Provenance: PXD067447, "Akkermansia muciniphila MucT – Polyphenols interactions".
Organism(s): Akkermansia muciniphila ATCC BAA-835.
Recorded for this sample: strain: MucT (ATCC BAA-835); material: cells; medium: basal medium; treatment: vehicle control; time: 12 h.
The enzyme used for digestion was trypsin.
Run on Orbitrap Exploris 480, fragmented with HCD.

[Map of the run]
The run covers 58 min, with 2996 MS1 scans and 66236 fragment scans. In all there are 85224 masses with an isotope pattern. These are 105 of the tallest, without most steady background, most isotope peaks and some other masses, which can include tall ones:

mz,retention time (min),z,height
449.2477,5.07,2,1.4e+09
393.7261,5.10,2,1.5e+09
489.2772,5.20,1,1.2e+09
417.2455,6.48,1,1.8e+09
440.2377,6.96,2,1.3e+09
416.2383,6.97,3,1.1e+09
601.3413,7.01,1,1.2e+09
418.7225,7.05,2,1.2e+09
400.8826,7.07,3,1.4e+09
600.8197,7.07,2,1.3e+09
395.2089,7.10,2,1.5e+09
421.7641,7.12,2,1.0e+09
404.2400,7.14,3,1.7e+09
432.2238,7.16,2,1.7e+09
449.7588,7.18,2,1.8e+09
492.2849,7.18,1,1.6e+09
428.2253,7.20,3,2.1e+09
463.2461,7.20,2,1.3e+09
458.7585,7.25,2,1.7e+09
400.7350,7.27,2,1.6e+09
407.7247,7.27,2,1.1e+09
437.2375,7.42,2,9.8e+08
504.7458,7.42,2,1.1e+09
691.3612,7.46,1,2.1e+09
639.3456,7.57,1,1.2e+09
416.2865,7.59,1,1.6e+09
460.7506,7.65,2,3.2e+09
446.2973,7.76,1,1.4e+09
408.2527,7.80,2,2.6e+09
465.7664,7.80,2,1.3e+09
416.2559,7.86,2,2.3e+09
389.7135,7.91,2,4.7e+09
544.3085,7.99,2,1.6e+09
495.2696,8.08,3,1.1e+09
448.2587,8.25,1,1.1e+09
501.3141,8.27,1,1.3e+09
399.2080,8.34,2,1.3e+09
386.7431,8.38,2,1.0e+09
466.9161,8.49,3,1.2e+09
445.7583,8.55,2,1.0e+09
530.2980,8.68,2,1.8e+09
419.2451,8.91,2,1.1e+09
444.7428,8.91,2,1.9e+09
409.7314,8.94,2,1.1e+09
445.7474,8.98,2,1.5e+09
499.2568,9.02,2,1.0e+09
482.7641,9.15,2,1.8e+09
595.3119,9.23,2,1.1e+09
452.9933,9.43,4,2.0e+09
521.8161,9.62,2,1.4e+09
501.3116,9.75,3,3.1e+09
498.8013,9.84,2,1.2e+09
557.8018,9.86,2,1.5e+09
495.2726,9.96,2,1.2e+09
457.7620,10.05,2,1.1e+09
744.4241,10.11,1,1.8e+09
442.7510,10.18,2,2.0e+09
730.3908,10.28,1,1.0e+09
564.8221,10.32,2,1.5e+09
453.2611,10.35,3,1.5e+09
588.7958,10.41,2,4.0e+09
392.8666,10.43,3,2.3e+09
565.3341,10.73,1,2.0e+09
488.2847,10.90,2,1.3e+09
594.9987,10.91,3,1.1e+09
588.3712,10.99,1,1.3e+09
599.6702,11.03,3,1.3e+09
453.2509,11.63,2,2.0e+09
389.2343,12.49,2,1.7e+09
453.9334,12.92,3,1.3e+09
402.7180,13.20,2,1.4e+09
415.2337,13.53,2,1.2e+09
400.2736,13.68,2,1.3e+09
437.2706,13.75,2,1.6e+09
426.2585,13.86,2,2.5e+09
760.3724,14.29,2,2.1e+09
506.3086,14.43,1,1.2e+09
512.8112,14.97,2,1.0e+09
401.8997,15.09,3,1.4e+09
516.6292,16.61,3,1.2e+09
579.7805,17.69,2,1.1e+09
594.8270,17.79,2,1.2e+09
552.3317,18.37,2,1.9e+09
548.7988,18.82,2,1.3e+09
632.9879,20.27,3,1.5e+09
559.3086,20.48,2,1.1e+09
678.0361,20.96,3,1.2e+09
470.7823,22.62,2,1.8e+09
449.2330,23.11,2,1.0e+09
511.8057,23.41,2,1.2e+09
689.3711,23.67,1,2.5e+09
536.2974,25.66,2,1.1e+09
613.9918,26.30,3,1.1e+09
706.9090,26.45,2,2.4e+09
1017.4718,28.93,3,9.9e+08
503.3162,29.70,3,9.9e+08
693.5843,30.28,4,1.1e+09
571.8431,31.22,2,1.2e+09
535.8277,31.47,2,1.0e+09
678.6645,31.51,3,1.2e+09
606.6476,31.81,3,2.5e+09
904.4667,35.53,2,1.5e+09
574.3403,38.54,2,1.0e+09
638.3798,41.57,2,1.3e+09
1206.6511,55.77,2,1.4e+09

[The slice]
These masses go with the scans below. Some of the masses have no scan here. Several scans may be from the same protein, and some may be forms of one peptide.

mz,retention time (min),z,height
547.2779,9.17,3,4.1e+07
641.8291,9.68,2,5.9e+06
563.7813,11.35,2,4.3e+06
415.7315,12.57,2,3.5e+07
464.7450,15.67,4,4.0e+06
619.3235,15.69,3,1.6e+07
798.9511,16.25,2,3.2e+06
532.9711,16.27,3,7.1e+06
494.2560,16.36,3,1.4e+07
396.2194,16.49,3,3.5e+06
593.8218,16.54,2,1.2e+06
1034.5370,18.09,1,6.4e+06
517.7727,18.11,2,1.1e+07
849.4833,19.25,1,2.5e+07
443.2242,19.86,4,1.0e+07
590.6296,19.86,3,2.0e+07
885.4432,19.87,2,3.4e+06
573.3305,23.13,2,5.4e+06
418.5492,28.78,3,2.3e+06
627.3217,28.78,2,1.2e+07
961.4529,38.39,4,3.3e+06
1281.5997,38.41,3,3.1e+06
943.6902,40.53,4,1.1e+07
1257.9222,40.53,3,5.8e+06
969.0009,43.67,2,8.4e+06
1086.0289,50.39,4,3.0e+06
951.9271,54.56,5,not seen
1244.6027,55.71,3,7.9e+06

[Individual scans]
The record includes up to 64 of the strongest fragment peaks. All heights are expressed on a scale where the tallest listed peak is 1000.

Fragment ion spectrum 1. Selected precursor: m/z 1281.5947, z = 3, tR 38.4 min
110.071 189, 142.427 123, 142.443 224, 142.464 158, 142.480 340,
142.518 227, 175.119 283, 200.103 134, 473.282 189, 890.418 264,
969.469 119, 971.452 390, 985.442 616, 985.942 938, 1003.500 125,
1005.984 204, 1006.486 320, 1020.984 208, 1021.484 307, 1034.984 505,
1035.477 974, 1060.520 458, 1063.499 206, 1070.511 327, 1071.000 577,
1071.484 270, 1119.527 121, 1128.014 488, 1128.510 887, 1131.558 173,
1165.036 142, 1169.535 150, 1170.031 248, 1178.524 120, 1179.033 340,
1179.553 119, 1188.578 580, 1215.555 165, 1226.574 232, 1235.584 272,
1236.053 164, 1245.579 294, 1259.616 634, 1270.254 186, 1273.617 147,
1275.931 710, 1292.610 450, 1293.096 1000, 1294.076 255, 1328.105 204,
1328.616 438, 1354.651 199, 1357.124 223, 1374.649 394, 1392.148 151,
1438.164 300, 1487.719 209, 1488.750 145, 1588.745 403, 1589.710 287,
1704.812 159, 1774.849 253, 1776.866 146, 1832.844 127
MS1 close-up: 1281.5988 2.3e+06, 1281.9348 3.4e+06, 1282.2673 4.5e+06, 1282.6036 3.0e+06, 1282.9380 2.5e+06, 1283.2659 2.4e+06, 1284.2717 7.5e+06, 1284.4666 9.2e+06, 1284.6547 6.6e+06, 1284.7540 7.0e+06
Candidates, best first: {"AQGGIAAVWDRNDSFEDHVADTLDAGAGLC(pam)NEQAVR": "moderate"}
What each peak is: 175.119: y1 +R | 473.282: y4 +QAV | 890.418: y7 +C(pam)NE | 1003.500: y8 +L | 1060.520: y9 +G | 1131.558: y10 +A | 1188.578: y11 +G | 1259.616: y12 +A | 1374.649: y13 +D | 1487.719: y14 +L | 1774.849: y17 +ADT | 1005.984: y19(2+) +HV | 1063.499: y20(2+) +D | 200.103: b2 +AQ | 969.469: b10 | 1354.651: b13 +RND | 1588.745: b15 +SF | 1832.844: b17 +ED | 985.442: b18(2+) +H | 1034.984: b19(2+) +V | 1070.511: b20(2+) +A | 1128.014: b21(2+) +D | 1178.524: b22(2+) +T | 1328.105: b25(2+) +LDA | 1392.148: b27(2+) +GA | 1236.053: y23-18(2+) | 1294.076: y24-17(2+) | 1169.535: b22-18(2+) | 1170.031: b22-17(2+) | 1226.574: b23-17(2+) | 1275.931: prec-17(3+) | 110.071: imm(H) | 985.942: b18(2+) 13C | 1006.486: y19(2+) 13C | 1035.477: b19(2+) 13C | 1128.510: b21(2+) 13C | 1328.616: b25(2+) 13C

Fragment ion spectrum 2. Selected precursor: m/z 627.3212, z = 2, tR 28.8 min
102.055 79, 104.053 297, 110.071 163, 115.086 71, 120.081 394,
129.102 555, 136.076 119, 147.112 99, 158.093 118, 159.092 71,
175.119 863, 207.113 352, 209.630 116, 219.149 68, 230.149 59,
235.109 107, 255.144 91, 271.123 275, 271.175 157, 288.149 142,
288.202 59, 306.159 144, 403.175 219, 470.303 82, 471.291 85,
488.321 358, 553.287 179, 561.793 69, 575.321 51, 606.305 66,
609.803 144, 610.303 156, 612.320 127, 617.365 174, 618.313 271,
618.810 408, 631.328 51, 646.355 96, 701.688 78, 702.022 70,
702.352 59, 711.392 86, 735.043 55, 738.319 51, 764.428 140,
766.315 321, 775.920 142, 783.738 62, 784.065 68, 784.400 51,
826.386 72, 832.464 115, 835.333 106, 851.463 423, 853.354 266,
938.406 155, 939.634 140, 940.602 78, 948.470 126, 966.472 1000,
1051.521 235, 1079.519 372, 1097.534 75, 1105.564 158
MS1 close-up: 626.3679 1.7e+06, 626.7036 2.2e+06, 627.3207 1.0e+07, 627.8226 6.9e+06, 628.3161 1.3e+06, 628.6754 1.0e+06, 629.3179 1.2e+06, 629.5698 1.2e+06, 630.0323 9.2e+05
Candidates, best first: {"MRDSFESLLR": "very strong"}
What each peak is: 175.119: y1 +R | 288.202: y2 +L | 488.321: y4 +SL | 617.365: y5 +E | 764.428: y6 +F | 851.463: y7 +S | 966.472: y8 +D | 561.793: y9(2+) +R | 288.149: b2 +MR | 403.175: b3 +D | 766.315: b6 +SFE | 853.354: b7 +S | 1079.519: b9 +LL | 158.093: y1-17 | 271.175: y2-17 | 470.303: y4-18 | 471.291: y4-17 | 948.470: y8-18 | 1105.564: y9-17 | 553.287: y9-17(2+) | 271.123: b2-17 | 835.333: b7-18 | 738.319: a6 | 1051.521: a9 | 618.313: prec-18(2+) | 618.810: prec-17(2+) | 207.113: internal SF-28 | 235.109: internal SF | 102.055: imm(E) | 104.053: imm(M) | 120.081: imm(F)

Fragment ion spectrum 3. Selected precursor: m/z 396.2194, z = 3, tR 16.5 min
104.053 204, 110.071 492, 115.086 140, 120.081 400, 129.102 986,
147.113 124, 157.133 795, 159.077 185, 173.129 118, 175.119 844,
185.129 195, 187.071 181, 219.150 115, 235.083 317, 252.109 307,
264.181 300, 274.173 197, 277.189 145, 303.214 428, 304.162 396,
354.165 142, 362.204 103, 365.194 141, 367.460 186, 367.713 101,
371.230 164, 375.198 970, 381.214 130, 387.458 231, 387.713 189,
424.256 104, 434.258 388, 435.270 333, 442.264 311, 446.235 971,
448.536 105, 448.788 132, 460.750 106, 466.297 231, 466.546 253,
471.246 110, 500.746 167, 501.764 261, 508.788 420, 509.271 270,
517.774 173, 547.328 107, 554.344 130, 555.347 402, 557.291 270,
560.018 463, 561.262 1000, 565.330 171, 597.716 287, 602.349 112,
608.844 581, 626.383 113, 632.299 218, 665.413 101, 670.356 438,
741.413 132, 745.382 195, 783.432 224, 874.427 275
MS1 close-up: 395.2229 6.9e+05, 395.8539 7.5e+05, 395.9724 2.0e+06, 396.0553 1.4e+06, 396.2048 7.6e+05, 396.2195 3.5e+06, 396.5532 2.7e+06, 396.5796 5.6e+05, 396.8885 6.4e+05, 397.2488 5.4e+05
Candidates, best first: {"ALKELADAAER": "very strong"}
What each peak is: 175.119: y1 +R | 304.162: y2 +E | 375.198: y3 +A | 446.235: y4 +A | 561.262: y5 +D | 632.299: y6 +A | 745.382: y7 +L | 874.427: y8 +E | 501.764: y9(2+) +K | 185.129: b2 +AL | 442.264: b4 +KE | 555.347: b5 +L | 626.383: b6 +A | 741.413: b7 +D | 424.256: b4-18 | 362.204: b7-18(2+) | 157.133: a2 | 371.230: internal LKE

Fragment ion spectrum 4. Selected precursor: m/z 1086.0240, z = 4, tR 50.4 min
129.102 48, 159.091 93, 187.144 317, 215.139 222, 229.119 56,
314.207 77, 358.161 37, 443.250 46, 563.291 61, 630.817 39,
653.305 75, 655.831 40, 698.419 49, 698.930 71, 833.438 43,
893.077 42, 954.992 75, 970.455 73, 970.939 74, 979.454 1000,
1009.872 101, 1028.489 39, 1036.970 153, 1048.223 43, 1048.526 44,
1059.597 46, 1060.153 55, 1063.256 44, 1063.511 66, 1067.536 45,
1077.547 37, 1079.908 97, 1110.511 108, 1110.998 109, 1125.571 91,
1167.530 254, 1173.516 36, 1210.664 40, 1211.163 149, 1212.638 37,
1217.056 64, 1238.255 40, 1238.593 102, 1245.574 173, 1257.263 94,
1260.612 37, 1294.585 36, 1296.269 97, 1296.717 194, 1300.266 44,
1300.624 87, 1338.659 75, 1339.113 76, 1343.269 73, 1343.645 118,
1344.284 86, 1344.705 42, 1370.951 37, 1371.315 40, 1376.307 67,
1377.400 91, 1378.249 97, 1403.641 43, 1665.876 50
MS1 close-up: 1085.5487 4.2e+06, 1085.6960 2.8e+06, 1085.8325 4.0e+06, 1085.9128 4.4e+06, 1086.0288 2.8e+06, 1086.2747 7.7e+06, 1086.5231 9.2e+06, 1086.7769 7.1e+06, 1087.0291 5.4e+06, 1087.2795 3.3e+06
Candidates, best first: {"TIVEEGPDAIRELLEWGVNFDPGNQGEDYELAREGGHTK": "strong"}
What each peak is: 1260.612: y11 | 630.817: y11(2+) | 979.454: y18(2+) | 653.305: y18(3+) | 1036.970: y19(2+) +D | 1110.511: y20(2+) +F | 1167.530: y21(2+) +N | 1217.056: y22(2+) +V | 1245.574: y23(2+) +G | 1238.255: y33(3+) | 1257.263: y34(3+) +G | 1300.266: y35(3+) +E | 1343.269: y36(3+) +E | 1376.307: y37(3+) +V | 215.139: b2 +TI | 314.207: b3 +V | 443.250: b4 +E | 655.831: b12(2+) | 1665.876: b15 +LLE | 833.438: b15(2+) | 954.992: b17(2+) +WG | 1238.593: b33(3+) | 1300.624: b35(3+) +EG | 129.102: y1-18 | 970.455: y18-18(2+) | 970.939: y18-17(2+) | 187.144: a2 | 229.119: internal VE | 358.161: internal VEE | 159.091: imm(W)

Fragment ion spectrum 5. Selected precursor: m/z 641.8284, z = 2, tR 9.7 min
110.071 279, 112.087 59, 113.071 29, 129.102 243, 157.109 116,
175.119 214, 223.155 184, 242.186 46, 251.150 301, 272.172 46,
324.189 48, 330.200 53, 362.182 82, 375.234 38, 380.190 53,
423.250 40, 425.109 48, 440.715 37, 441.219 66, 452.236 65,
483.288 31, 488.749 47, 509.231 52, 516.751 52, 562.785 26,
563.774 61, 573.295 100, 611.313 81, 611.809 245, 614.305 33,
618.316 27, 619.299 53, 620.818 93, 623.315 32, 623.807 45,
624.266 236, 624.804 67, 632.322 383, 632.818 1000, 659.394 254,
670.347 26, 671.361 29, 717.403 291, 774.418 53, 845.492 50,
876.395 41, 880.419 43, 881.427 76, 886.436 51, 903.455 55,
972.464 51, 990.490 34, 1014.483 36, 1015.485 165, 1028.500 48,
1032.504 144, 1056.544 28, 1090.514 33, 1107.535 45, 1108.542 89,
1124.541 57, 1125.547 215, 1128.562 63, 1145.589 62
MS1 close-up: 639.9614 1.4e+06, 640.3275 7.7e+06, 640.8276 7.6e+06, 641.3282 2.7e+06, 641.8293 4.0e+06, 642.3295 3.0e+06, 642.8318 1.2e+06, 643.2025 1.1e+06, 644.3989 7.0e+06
Candidates, best first: {"HLEEDAGRLSR": "very strong"}
What each peak is: 175.119: y1 +R | 375.234: y3 +LS | 659.394: y6 +AGR | 330.200: y6(2+) | 774.418: y7 +D | 903.455: y8 +E | 452.236: y8(2+) | 1032.504: y9 +E | 516.751: y9(2+) | 1145.589: y10 +L | 573.295: y10(2+) | 251.150: b2 +HL | 380.190: b3 +E | 509.231: b4 +E | 624.266: b5 +D | 1108.542: b10 | 157.109: y1-18 | 886.436: y8-17 | 1014.483: y9-18 | 1015.485: y9-17 | 1128.562: y10-17 | 362.182: b3-18 | 1090.514: b10-18 | 223.155: a2 | 632.818: prec-18(2+) | 110.071: imm(H) | 112.087: imm(R-17)

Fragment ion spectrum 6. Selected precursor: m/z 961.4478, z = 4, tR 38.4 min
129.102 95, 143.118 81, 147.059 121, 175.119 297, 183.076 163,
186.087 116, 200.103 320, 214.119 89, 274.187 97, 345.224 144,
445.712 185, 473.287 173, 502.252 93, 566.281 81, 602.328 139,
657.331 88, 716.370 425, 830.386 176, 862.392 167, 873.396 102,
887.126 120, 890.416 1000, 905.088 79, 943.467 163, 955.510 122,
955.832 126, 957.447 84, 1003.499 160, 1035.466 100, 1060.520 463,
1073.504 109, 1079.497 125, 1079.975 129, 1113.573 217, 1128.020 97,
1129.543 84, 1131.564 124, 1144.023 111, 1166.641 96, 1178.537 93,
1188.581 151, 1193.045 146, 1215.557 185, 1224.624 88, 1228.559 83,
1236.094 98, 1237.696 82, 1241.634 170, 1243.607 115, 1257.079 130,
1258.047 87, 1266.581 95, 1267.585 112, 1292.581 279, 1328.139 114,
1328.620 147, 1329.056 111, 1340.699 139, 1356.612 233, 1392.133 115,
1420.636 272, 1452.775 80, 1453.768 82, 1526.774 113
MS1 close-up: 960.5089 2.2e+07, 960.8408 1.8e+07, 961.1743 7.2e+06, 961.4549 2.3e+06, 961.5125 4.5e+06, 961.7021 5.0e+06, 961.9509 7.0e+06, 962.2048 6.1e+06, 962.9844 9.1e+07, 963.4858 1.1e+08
Candidates, best first: {"AQGGIAAVWDRNDSFEDHVADTLDAGAGLC(pam)NEQAVR": "weak"}
What each peak is: 175.119: y1 +R | 274.187: y2 +V | 345.224: y3 +A | 473.287: y4 +Q | 602.328: y5 +E | 716.370: y6 +N | 890.416: y7 +C(pam) | 445.712: y7(2+) | 1003.499: y8 +L | 502.252: y8(2+) | 1060.520: y9 +G | 1131.564: y10 +A | 566.281: y10(2+) | 1188.581: y11 +G | 830.386: y23(3+) | 200.103: b2 +AQ | 1128.020: b21(2+) | 1178.537: b22(2+) +T | 1292.581: b24(2+) +LD | 1356.612: b26(2+) +AG | 1392.133: b27(2+) +A | 1420.636: b28(2+) +G | 873.396: y7-17 | 1193.045: y22-17(2+) | 183.076: b2-17 | 186.087: internal QG

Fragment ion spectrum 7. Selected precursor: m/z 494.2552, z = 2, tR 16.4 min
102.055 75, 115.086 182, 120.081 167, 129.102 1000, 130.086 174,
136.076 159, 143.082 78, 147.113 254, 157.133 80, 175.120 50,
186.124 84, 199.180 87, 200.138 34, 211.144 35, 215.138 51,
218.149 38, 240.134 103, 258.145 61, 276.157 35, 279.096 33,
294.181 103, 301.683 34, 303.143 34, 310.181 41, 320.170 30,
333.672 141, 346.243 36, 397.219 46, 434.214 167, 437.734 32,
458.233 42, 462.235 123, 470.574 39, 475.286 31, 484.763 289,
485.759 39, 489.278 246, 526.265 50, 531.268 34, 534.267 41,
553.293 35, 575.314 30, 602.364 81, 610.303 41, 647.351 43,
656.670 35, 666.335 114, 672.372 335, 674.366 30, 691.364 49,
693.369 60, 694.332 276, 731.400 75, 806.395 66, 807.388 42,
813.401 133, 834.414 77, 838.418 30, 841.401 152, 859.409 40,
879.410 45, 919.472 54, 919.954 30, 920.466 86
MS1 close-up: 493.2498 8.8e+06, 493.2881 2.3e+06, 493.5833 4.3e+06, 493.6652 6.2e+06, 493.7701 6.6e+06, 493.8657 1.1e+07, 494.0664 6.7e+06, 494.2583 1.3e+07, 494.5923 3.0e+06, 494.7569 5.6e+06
Candidates, best first: {"YRNPYFK": "very strong"}
What each peak is: 147.113: y1 +K | 294.181: y2 +F | 320.170: b2 +YR | 434.214: b3 +N | 531.268: b4 +P | 694.332: b5 +Y | 841.401: b6 +F | 129.102: y1-18 | 130.086: y1-17 | 303.143: b2-17 | 666.335: a5 | 813.401: a6 | 120.081: imm(F) | 136.076: imm(Y)
Further peaks fit a co-eluting peptide: AGYKNICEIGKER/3 at m/z 494.26, with 175.120: y1 | 489.278: y4 | 534.267: b5 | 602.364: y5 | 647.351: b6 | 731.400: y6 | 834.414: y7

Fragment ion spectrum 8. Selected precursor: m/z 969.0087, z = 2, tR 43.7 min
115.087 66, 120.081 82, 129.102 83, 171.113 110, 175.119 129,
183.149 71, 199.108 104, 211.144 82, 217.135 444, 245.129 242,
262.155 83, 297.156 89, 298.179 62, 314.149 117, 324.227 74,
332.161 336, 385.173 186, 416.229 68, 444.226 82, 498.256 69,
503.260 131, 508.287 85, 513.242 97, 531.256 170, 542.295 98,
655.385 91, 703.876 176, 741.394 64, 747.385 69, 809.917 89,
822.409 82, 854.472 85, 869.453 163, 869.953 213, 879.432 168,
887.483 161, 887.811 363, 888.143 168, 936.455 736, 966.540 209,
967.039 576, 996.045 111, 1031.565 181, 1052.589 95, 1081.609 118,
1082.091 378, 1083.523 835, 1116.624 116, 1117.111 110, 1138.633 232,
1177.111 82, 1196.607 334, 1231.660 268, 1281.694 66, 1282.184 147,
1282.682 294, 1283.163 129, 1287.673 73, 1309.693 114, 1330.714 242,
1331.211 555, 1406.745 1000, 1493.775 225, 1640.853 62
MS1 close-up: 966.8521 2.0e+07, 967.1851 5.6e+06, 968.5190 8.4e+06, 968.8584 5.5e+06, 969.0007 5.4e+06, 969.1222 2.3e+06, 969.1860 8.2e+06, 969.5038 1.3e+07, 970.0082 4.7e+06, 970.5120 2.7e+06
Candidates, best first: {"AGAPFSPLLFGGGQEYGLR": "strong"}
What each peak is: 175.119: y1 +R | 508.287: y4 +YGL | 822.409: y7 +GQE | 879.432: y8 +G | 936.455: y9 +G | 1083.523: y10 +F | 1196.607: y11 +L | 1309.693: y12 +L | 1406.745: y13 +P | 703.876: y13(2+) | 1493.775: y14 +S | 747.385: y14(2+) | 1640.853: y15 +F | 869.453: y16(2+) +P | 297.156: b4 | 444.226: b5 +F | 531.256: b6 +S | 741.394: b8 +PL | 854.472: b9 +L | 513.242: b6-18 | 416.229: a5 | 503.260: a6 | 171.113: internal GL | 183.149: internal PL-28 | 211.144: internal PL | 217.135: internal PF-28 | 245.129: internal PF | 298.179: internal SPL | 314.149: internal PFS-18 | 324.227: internal PLL | 332.161: internal PFS | 542.295: internal PFSPL | 655.385: internal PFSPLL | 120.081: imm(F) | 869.953: y16(2+) 13C

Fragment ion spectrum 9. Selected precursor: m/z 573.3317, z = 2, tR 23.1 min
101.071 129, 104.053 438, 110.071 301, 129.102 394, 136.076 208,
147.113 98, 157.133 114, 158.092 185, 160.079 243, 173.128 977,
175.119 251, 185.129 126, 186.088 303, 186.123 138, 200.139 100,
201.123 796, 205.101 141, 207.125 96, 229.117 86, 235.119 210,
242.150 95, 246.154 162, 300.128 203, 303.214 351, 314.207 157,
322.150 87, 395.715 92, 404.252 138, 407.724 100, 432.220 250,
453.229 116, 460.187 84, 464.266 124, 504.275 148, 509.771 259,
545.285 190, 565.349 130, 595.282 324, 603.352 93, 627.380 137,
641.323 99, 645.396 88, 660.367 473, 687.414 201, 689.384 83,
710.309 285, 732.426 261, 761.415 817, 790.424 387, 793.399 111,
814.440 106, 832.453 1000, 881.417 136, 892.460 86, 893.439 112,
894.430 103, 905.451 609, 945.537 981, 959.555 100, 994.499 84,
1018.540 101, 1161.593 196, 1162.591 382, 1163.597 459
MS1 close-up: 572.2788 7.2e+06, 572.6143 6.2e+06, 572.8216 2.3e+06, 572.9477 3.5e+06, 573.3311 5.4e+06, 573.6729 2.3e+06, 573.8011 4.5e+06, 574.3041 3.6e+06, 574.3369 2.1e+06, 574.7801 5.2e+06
Candidates, best first: {"TVIATGVELSR": "very strong"}
What each peak is: 175.119: y1 +R | 504.275: y4 +ELS | 603.352: y5 +V | 660.367: y6 +G | 761.415: y7 +T | 832.453: y8 +A | 945.537: y9 +I | 201.123: b2 +TV | 314.207: b3 +I | 158.092: y1-17 | 814.440: y8-18 | 407.724: y8-18(2+) | 464.266: y9-18(2+) | 173.128: a2
Further peaks fit a co-eluting peptide: GALDCLGVDKR/2 at m/z 573.80, with 242.150: b3 | 303.214: y2 | 460.187: b5 | 687.414: y6 | 790.424: y7 | 905.451: y8 | 1018.540: y9

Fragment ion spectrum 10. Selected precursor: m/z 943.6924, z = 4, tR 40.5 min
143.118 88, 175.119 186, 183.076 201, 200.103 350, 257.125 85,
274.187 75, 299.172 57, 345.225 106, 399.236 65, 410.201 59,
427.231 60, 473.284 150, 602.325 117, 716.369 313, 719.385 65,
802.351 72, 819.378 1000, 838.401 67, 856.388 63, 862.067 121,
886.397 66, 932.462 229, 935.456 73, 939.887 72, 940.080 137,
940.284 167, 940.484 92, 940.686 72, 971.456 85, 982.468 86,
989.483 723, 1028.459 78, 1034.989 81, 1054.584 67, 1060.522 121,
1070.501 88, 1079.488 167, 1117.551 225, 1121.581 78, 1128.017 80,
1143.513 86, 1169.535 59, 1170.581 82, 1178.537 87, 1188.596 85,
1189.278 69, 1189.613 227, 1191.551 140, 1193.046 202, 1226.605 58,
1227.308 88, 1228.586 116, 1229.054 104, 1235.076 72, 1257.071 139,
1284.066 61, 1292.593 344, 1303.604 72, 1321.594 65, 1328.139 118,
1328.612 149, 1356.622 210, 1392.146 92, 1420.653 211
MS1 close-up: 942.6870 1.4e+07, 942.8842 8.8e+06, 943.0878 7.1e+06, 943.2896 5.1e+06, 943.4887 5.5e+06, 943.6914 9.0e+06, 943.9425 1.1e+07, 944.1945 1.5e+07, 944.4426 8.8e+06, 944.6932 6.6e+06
Candidates, best first: {"AQGGIAAVWDRNDSFEDHVADTLDAGAGLCNEQAVR": "very strong"}
What each peak is: 175.119: y1 +R | 274.187: y2 +V | 345.225: y3 +A | 473.284: y4 +Q | 602.325: y5 +E | 716.369: y6 +N | 819.378: y7 +C | 932.462: y8 +L | 989.483: y9 +G | 1060.522: y10 +A | 1117.551: y11 +G | 1188.596: y12 +A | 1303.604: y13 +D | 1191.551: y34(3+) | 200.103: b2 +AQ | 257.125: b3 +G | 427.231: b5 +GI | 1034.989: b19(2+) | 1070.501: b20(2+) +A | 1128.017: b21(2+) +D | 1178.537: b22(2+) +T | 1235.076: b23(2+) +L | 1292.593: b24(2+) +D | 862.067: b24(3+) | 1356.622: b26(2+) +AG | 1392.146: b27(2+) +A | 1420.653: b28(2+) +G | 802.351: y7-17 | 1170.581: y12-18 | 183.076: b2-17 | 1169.535: b22-18(2+) | 1284.066: b24-17(2+) | 399.236: a5 | 299.172: internal QAV

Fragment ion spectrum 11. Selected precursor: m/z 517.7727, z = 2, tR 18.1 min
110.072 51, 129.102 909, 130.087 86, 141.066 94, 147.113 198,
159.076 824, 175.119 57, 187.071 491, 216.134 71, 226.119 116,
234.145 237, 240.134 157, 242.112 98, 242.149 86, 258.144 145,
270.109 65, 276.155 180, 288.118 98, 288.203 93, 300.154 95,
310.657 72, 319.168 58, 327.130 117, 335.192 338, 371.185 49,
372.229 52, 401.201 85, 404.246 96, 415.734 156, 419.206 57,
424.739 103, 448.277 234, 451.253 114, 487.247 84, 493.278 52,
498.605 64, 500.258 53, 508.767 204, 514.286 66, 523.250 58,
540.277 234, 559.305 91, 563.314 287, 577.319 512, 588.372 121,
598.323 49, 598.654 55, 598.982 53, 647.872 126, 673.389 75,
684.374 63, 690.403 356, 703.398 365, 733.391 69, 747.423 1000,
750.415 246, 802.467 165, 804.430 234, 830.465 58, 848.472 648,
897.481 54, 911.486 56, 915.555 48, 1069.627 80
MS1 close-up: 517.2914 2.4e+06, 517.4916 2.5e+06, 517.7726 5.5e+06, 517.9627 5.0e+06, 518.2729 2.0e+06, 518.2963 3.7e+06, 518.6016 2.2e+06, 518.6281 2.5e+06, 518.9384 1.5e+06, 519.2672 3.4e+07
Candidates, best first: {"DATGLEITSK": "very strong"}
What each peak is: 147.113: y1 +K | 234.145: y2 +S | 335.192: y3 +T | 448.277: y4 +I | 577.319: y5 +E | 690.403: y6 +L | 747.423: y7 +G | 848.472: y8 +T | 424.739: y8(2+) | 187.071: b2 +DA | 288.118: b3 +T | 129.102: y1-18 | 130.087: y1-17 | 216.134: y2-18 | 559.305: y5-18 | 830.465: y8-18 | 415.734: y8-18(2+) | 451.253: y9-18(2+) | 270.109: b3-18 | 327.130: b4-18 | 159.076: a2 | 508.767: prec-18(2+) | 300.154: internal GLE | 401.201: internal TGLE
Further peaks fit a co-eluting peptide: KEPQGPLVDAIKEK/3 at m/z 517.96, with 258.144: b2 | 276.155: y2 | 540.277: b5 | 588.372: y5 | 703.398: y6 | 750.415: b7 | 802.467: y7 | 915.555: y8 | 1069.627: y10

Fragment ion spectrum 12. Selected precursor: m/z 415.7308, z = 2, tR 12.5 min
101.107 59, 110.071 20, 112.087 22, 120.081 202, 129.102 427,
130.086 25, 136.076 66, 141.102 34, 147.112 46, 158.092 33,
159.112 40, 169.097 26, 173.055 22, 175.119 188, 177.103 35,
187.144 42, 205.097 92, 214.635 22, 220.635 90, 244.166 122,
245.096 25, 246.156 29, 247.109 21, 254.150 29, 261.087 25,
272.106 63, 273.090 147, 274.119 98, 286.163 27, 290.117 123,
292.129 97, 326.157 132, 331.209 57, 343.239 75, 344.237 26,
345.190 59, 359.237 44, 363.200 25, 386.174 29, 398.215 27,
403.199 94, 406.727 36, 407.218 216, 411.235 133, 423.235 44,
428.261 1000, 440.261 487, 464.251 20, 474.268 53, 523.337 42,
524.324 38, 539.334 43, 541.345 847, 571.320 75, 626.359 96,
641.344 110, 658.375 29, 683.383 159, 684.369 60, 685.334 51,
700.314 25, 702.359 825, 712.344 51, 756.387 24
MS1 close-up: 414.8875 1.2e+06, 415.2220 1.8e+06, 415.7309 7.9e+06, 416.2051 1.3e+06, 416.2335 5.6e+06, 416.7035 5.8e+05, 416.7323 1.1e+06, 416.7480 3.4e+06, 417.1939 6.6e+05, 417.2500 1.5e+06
Candidates, best first: {"FGSVPPAR": "very strong"}
What each peak is: 175.119: y1 +R | 246.156: y2 +A | 440.261: y4 +PP | 220.635: y4(2+) | 539.334: y5 +V | 626.359: y6 +S | 683.383: y7 +G | 205.097: b2 +FG | 292.129: b3 +S | 158.092: y1-17 | 423.235: y4-17 | 274.119: b3-18 | 177.103: a2 | 406.727: prec-18(2+) | 407.218: prec-17(2+) | 112.087: imm(R-17) | 120.081: imm(F)

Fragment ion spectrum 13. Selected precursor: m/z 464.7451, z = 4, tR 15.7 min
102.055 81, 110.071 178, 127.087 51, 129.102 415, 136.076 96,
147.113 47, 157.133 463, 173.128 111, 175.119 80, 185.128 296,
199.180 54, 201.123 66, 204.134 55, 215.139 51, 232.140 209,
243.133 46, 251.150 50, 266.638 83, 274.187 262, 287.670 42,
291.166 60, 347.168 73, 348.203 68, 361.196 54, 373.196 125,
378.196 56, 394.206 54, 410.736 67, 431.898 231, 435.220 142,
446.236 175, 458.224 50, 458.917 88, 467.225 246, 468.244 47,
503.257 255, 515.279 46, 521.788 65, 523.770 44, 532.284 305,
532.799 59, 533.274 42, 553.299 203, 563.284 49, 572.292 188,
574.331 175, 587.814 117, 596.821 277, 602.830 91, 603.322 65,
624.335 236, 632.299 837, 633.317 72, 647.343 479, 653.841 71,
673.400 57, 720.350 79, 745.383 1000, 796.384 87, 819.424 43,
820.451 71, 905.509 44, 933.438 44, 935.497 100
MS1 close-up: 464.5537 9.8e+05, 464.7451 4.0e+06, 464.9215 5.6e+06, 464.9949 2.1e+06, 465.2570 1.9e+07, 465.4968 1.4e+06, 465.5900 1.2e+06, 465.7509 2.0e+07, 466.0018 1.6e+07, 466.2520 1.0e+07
Candidates, best first: {"EAIKEAAPLHYTPGSSGK": "very strong"}
What each peak is: 147.113: y1 +K | 204.134: y2 +G | 291.166: y3 +S | 378.196: y4 +S | 435.220: y5 +G | 266.638: y6(2+) +P | 633.317: y7 +T | 796.384: y8 +Y | 933.438: y9 +H | 467.225: y9(2+) | 523.770: y10(2+) +L | 572.292: y11(2+) +P | 129.102: y1-18 | 458.224: y9-18(2+) | 563.284: y11-18(2+) | 819.424: y16-18(2+) | 553.299: b5-18 | 624.335: b6-18 | 905.509: b9-18 | 521.788: b10-18(2+) | 603.322: b11-18(2+) | 653.841: b12-18(2+) | 102.055: a1 | 348.203: internal PLH | 110.071: imm(H) | 136.076: imm(Y)
Further peaks fit a co-eluting peptide: VTEKDFVKVDGR/3 at m/z 464.92, with 175.119: y1 | 201.123: b2 | 232.140: y2 | 347.168: y3 | 446.236: y4 | 574.331: y5 | 673.400: y6 | 720.350: b6 | 935.497: y8

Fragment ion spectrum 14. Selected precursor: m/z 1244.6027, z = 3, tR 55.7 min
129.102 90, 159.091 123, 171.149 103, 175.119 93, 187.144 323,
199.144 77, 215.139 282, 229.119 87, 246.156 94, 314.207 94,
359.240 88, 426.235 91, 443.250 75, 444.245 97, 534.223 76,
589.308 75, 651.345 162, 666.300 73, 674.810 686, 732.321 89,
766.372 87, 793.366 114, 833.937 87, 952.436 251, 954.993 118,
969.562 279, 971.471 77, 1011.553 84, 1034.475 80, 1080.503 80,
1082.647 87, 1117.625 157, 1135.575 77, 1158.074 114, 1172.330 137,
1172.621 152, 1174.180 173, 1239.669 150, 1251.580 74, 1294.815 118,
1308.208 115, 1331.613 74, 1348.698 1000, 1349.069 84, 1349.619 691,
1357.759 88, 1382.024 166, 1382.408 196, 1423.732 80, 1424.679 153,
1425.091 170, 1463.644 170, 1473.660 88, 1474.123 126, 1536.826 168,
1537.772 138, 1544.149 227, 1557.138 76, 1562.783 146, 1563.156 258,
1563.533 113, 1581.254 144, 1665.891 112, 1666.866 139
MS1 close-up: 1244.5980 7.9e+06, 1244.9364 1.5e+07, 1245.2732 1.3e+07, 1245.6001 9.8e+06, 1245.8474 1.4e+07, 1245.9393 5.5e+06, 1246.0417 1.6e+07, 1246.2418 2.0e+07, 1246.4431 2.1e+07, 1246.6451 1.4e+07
Compared with scan 4, the neutral mass is about 609.28 Da lighter. The peaks in common include that scan's b2, b3, b4 and b17(2+). Moved by the same mass, divided by the ion's charge: that scan's y11 to 651.345 (y5 here), y18(2+) to 674.810 (y12(2+) here), y19(2+) to 732.321 (y13(2+) here).
Candidates, best first: {"TIVEEGPDAIRELLEWGVNFDPGNQGEDYELAR": "very strong"}
What each peak is: 175.119: y1 +R | 246.156: y2 +A | 359.240: y3 +L | 651.345: y5 +YE | 766.372: y6 +D | 952.436: y8 +GE | 1080.503: y9 +Q | 674.810: y12(2+) +PGN | 1463.644: y13 +D | 732.321: y13(2+) | 215.139: b2 +TI | 314.207: b3 +V | 443.250: b4 +E | 1423.732: b13 | 1536.826: b14 +L | 954.993: b17(2+) +EWG | 666.300: y12-17(2+) | 187.144: a2 | 159.091: imm(W)

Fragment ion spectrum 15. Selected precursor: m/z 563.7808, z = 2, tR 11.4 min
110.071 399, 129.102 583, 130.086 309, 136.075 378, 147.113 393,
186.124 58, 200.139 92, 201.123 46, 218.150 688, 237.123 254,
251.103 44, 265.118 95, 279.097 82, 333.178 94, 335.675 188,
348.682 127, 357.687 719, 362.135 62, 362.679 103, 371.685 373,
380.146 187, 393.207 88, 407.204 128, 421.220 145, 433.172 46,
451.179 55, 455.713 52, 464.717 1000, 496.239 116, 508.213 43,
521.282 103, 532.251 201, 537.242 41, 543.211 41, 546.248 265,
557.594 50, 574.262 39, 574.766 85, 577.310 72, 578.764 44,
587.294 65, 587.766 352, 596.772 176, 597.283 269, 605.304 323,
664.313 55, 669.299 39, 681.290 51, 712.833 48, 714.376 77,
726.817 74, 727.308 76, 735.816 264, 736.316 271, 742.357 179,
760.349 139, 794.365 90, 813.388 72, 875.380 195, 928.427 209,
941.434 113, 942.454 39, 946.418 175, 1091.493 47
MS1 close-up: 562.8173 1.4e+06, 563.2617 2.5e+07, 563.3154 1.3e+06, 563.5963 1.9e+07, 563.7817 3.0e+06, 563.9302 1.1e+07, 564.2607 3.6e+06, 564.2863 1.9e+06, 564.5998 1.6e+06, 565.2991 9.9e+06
Candidates, best first: {"GKFLDC(pam)SSAK": "weak"}
What each peak is: 147.113: y1 +K | 218.150: y2 +A | 681.290: y6 | 794.365: y7 +L | 941.434: y8 +F | 186.124: b2 +GK | 129.102: y1-18 | 130.086: y1-17 | 200.139: y2-18 | 201.123: y2-17

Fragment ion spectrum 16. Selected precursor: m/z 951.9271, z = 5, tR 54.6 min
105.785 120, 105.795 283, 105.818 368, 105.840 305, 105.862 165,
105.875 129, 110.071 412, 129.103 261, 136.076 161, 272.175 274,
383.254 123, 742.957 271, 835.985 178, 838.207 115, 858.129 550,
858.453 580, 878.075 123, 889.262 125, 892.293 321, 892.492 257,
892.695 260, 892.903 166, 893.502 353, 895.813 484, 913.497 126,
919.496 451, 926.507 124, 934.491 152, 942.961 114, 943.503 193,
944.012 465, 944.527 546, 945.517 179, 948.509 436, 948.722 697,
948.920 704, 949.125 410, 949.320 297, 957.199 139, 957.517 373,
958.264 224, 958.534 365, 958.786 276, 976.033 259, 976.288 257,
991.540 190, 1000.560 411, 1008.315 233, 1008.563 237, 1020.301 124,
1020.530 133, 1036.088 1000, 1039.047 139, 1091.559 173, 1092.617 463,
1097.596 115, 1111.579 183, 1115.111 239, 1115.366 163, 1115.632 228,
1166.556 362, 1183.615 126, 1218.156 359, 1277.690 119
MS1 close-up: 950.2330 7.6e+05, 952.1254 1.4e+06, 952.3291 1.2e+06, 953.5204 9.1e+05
Candidates, best first: no confident match

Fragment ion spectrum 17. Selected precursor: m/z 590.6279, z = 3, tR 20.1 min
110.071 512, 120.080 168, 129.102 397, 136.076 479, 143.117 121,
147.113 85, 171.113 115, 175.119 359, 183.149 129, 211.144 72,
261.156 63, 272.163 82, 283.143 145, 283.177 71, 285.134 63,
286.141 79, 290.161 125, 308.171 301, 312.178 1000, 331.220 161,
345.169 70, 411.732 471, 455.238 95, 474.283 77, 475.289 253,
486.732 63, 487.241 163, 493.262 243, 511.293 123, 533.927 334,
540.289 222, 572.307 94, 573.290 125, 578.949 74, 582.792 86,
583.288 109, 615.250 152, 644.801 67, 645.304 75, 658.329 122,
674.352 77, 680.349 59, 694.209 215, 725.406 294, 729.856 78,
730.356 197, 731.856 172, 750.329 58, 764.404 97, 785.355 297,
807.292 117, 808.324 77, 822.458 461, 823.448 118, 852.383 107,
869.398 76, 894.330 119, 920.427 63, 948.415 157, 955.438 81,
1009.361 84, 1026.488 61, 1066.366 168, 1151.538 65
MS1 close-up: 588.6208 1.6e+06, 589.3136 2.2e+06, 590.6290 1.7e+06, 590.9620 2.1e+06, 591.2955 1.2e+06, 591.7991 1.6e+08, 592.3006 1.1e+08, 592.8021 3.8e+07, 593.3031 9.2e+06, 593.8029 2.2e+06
Candidates, best first: {"GLHFNTDYPGKLDHR": "very strong"}
What each peak is: 175.119: y1 +R | 312.178: y2 +H | 540.289: y4 +LD | 725.406: y6 +GK | 822.458: y7 +P | 411.732: y7(2+) | 493.262: y8(2+) +Y | 658.329: y11(2+) +NTD | 731.856: y12(2+) +F | 533.927: y13(3+) +H | 171.113: b2 +GL | 308.171: b3 +H | 455.238: b4 +F | 785.355: b7 +NTD | 948.415: b8 +Y | 729.856: b13(2+) | 290.161: b3-18 | 143.117: a2 | 920.427: a8 | 283.177: internal PGK | 285.134: internal HF | 110.071: imm(H) | 120.080: imm(F) | 136.076: imm(Y)

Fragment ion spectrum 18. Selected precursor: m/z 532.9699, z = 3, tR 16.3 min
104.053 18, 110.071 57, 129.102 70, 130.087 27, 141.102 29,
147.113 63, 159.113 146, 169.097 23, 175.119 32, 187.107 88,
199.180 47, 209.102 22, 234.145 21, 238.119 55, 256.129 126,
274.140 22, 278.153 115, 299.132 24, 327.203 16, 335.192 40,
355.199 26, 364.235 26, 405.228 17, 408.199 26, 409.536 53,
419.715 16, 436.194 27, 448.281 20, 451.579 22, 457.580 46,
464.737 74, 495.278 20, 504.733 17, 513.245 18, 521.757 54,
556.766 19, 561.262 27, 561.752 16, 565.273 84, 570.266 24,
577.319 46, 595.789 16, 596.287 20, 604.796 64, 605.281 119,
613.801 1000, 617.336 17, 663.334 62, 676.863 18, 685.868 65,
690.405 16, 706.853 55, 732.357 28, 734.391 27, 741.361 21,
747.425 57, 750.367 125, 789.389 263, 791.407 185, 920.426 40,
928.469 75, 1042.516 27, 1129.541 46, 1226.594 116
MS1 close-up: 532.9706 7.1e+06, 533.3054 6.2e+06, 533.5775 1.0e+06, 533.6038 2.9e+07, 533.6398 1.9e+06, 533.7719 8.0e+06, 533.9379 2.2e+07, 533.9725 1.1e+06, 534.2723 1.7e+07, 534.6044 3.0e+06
Relative to scan 11, this peptide measures about 562.36 Da heavier. Recurring here: that scan's y1, y2, y3, y4, y5, y6 and y7.
Candidates, best first: {"ILHAKDATGLEITSK": "strong"}
What each peak is: 147.113: y1 +K | 234.145: y2 +S | 335.192: y3 +T | 448.281: y4 +I | 577.319: y5 +E | 690.405: y6 +L | 747.425: y7 +G | 617.336: y12(2+) | 685.868: y13(2+) +H | 457.580: y13(3+) | 495.278: y14(3+) +L | 364.235: b3 +ILH | 129.102: y1-18 | 130.087: y1-17 | 676.863: y13-18(2+) | 199.180: a2 | 110.071: imm(H)
Further peaks fit a co-eluting peptide: VSSVPSNHGESIVMR/3 at m/z 533.60, with 175.119: y1 | 187.107: b2 | 274.140: b3 | 405.228: y3 | 734.391: y6 | 791.407: y7 | 928.469: y8 | 1042.516: y9 | 1129.541: y10 | 1226.594: y11

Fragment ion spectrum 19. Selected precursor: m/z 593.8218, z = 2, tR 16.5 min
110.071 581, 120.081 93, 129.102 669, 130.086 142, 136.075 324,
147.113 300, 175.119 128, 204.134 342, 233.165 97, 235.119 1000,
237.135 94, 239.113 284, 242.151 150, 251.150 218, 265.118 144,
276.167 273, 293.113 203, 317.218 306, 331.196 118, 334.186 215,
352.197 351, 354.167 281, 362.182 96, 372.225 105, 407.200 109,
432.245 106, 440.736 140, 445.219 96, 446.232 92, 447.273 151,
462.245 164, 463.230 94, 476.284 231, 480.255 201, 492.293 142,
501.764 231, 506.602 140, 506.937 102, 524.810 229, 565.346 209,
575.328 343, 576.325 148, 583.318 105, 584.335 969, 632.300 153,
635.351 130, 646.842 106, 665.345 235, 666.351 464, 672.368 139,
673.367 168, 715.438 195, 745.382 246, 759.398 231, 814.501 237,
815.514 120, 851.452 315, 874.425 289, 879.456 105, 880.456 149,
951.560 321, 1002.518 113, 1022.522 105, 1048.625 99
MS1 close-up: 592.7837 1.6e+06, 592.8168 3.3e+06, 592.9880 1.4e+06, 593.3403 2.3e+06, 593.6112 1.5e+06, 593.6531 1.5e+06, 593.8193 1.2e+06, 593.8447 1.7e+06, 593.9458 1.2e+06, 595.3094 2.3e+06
Same neutral mass as scan 3, in a different charge state and at about the same time. Shared peaks include that scan's y1, y4, y6, y7, y8 and y9(2+).
Candidates, best first: {"ALKELADAAER": "strong"}
What each peak is: 175.119: y1 +R | 446.232: y4 +AAE | 632.300: y6 +AD | 745.382: y7 +L | 874.425: y8 +E | 1002.518: y9 +K | 501.764: y9(2+)
Further peaks fit a co-eluting peptide: HPHVLAVDLGK/2 at m/z 593.34, with 147.113: y1 | 204.134: y2 | 235.119: b2 | 317.218: y3 | 432.245: y4 | 715.438: y7 | 814.501: y8 | 951.560: y9

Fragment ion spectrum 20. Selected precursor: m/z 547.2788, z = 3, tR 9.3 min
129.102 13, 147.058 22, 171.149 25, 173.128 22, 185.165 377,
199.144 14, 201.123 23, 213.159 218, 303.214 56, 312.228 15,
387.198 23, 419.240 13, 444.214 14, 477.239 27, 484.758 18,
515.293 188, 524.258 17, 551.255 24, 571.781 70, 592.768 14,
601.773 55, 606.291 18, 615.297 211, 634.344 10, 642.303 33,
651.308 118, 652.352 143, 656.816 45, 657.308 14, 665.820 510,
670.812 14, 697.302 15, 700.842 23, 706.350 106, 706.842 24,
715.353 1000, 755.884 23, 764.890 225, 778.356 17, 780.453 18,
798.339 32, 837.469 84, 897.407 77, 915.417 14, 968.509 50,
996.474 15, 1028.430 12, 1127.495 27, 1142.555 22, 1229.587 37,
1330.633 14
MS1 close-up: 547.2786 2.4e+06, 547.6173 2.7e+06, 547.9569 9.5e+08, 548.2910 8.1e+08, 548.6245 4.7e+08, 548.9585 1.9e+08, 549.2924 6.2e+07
Candidates, best first: {"(pyro)-QGEGGIERFGSVPPAR": "very weak", "TRLGSASEFRDSQGK with an M+1 precursor": "very weak"}
What each peak is under the best match: 764.890: y15(2+) | 551.255: b11(2+) | 634.344: y12-18(2+) | 755.884: y15-18(2+)

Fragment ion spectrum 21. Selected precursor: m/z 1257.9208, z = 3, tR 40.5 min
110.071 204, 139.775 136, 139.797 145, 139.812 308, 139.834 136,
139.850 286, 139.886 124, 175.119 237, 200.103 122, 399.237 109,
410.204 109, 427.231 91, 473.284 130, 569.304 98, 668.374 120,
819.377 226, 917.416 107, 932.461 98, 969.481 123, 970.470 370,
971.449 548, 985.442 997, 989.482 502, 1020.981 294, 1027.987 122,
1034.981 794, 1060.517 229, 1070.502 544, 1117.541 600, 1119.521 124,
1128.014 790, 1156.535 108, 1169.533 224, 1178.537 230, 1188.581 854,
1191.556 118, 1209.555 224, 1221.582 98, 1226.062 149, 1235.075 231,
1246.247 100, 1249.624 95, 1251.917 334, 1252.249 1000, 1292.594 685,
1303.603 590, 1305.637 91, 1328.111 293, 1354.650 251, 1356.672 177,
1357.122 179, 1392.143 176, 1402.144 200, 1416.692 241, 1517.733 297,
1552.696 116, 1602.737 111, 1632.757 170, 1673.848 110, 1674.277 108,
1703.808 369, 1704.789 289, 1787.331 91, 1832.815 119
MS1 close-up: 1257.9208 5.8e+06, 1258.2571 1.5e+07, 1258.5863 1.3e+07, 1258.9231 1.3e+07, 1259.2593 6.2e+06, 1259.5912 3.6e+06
The same neutral mass as scan 10, at another charge and at about the same time. Recurring here: scan 10's y7, y8, y9, y10, y11, y12, y13 and y34(3+).
Candidates, best first: {"AQGGIAAVWDRNDSFEDHVADTLDAGAGLCNEQAVR": "very strong"}
What each peak is: 175.119: y1 +R | 473.284: y4 +QAV | 819.377: y7 +CNE | 932.461: y8 +L | 989.482: y9 +G | 1060.517: y10 +A | 1117.541: y11 +G | 1188.581: y12 +A | 1303.603: y13 +D | 1416.692: y14 +L | 1517.733: y15 +T | 1632.757: y16 +D | 1703.808: y17 +A | 970.470: y19(2+) +HV | 1027.987: y20(2+) +D | 1209.555: y23(2+) +SFE | 1402.144: y26(2+) +RND | 1552.696: y28(2+) +WD | 1191.556: y34(3+) | 200.103: b2 +AQ | 427.231: b5 +GGI | 569.304: b7 +AA | 668.374: b8 +V | 969.481: b10 +WD | 1354.650: b13 +RND | 1832.815: b17 | 985.442: b18(2+) +H | 1034.981: b19(2+) +V | 1070.502: b20(2+) +A | 1128.014: b21(2+) +D | 1178.537: b22(2+) +T | 1235.075: b23(2+) +L | 1292.594: b24(2+) +D | 1328.111: b25(2+) +A | 1392.143: b27(2+) +GA | 410.204: b5-17 | 1169.533: b22-18(2+) | 1226.062: b23-18(2+) | 399.237: a5 | 1251.917: prec-18(3+) | 1252.249: prec-17(3+) | 110.071: imm(H)

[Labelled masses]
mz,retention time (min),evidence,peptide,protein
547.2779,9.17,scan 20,(pyro)-QGEGGIERFGSVPPAR (only a guess),"Phosphate transporter (B2UM10), if the peptide is right"
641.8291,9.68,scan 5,HLEEDAGRLSR,cysteine desulfurase (B2UNT8)
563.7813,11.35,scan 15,GKFLDC(pam)SSAK (uncertain),"L-aspartate oxidase (B2UR20), if the peptide is right"
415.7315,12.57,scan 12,FGSVPPAR,Phosphate transporter (B2UM10)
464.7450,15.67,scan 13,EAIKEAAPLHYTPGSSGK,Uncharacterized protein (B2UNN3)
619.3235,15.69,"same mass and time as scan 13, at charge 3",EAIKEAAPLHYTPGSSGK,Uncharacterized protein (B2UNN3)
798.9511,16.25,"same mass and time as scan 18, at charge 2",ILHAKDATGLEITSK,L-aspartate oxidase (B2UR20)
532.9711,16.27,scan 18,ILHAKDATGLEITSK,L-aspartate oxidase (B2UR20)
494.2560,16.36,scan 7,YRNPYFK,Uncharacterized protein (B2UNN3)
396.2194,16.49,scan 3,ALKELADAAER,Phosphate transporter (B2UM10)
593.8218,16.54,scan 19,ALKELADAAER,Phosphate transporter (B2UM10)
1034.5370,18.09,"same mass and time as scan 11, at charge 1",DATGLEITSK,L-aspartate oxidase (B2UR20)
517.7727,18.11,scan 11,DATGLEITSK,L-aspartate oxidase (B2UR20)
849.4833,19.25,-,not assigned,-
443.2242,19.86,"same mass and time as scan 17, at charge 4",GLHFNTDYPGKLDHR,L-aspartate oxidase (B2UR20)
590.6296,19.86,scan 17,GLHFNTDYPGKLDHR,L-aspartate oxidase (B2UR20)
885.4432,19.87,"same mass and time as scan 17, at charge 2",GLHFNTDYPGKLDHR,L-aspartate oxidase (B2UR20)
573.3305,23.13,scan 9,TVIATGVELSR,Phosphate transporter (B2UM10)
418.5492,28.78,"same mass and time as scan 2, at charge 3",MRDSFESLLR,cysteine desulfurase (B2UNT8)
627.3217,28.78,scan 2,MRDSFESLLR,cysteine desulfurase (B2UNT8)
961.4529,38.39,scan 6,AQGGIAAVWDRNDSFEDHVADTLDAGAGLC(pam)NEQAVR (only a guess),"L-aspartate oxidase (B2UR20), if the peptide is right"
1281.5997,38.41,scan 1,AQGGIAAVWDRNDSFEDHVADTLDAGAGLC(pam)NEQAVR (uncertain),"L-aspartate oxidase (B2UR20), if the peptide is right"
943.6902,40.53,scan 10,AQGGIAAVWDRNDSFEDHVADTLDAGAGLCNEQAVR,L-aspartate oxidase (B2UR20)
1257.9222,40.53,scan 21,AQGGIAAVWDRNDSFEDHVADTLDAGAGLCNEQAVR,L-aspartate oxidase (B2UR20)
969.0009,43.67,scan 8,AGAPFSPLLFGGGQEYGLR,cysteine desulfurase (B2UNT8)
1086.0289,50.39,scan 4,TIVEEGPDAIRELLEWGVNFDPGNQGEDYELAREGGHTK,L-aspartate oxidase (B2UR20)
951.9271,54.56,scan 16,not assigned,-
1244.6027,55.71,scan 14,TIVEEGPDAIRELLEWGVNFDPGNQGEDYELAR,L-aspartate oxidase (B2UR20)

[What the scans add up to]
- Scans 2, 5 and 8: 3 peptides of cysteine desulfurase (Amuc_0470, B2UNT8). These scans cover residues 207-225 and 247-267 of its 384 residues.
- Scans 3, 9, 12 and 19: 3 peptides of Phosphate transporter (Amuc_1634, B2UM10). These scans cover residues 342-352, 361-368 and 574-584 of its 746 residues. Scan 20 may belong here too.
- Scans 4, 10, 11, 14, 17, 18 and 21: 6 peptides of L-aspartate oxidase (Amuc_1079, B2UR20). These scans cover residues 44-118, 121-135 and 512-526 of its 534 residues. Scans 1, 6 and 15 may belong here too.
- Scans 7 and 13: 2 peptides of Uncharacterized protein (Amuc_1936, B2UNN3). These scans cover residues 101-118 and 123-129 of its 143 residues.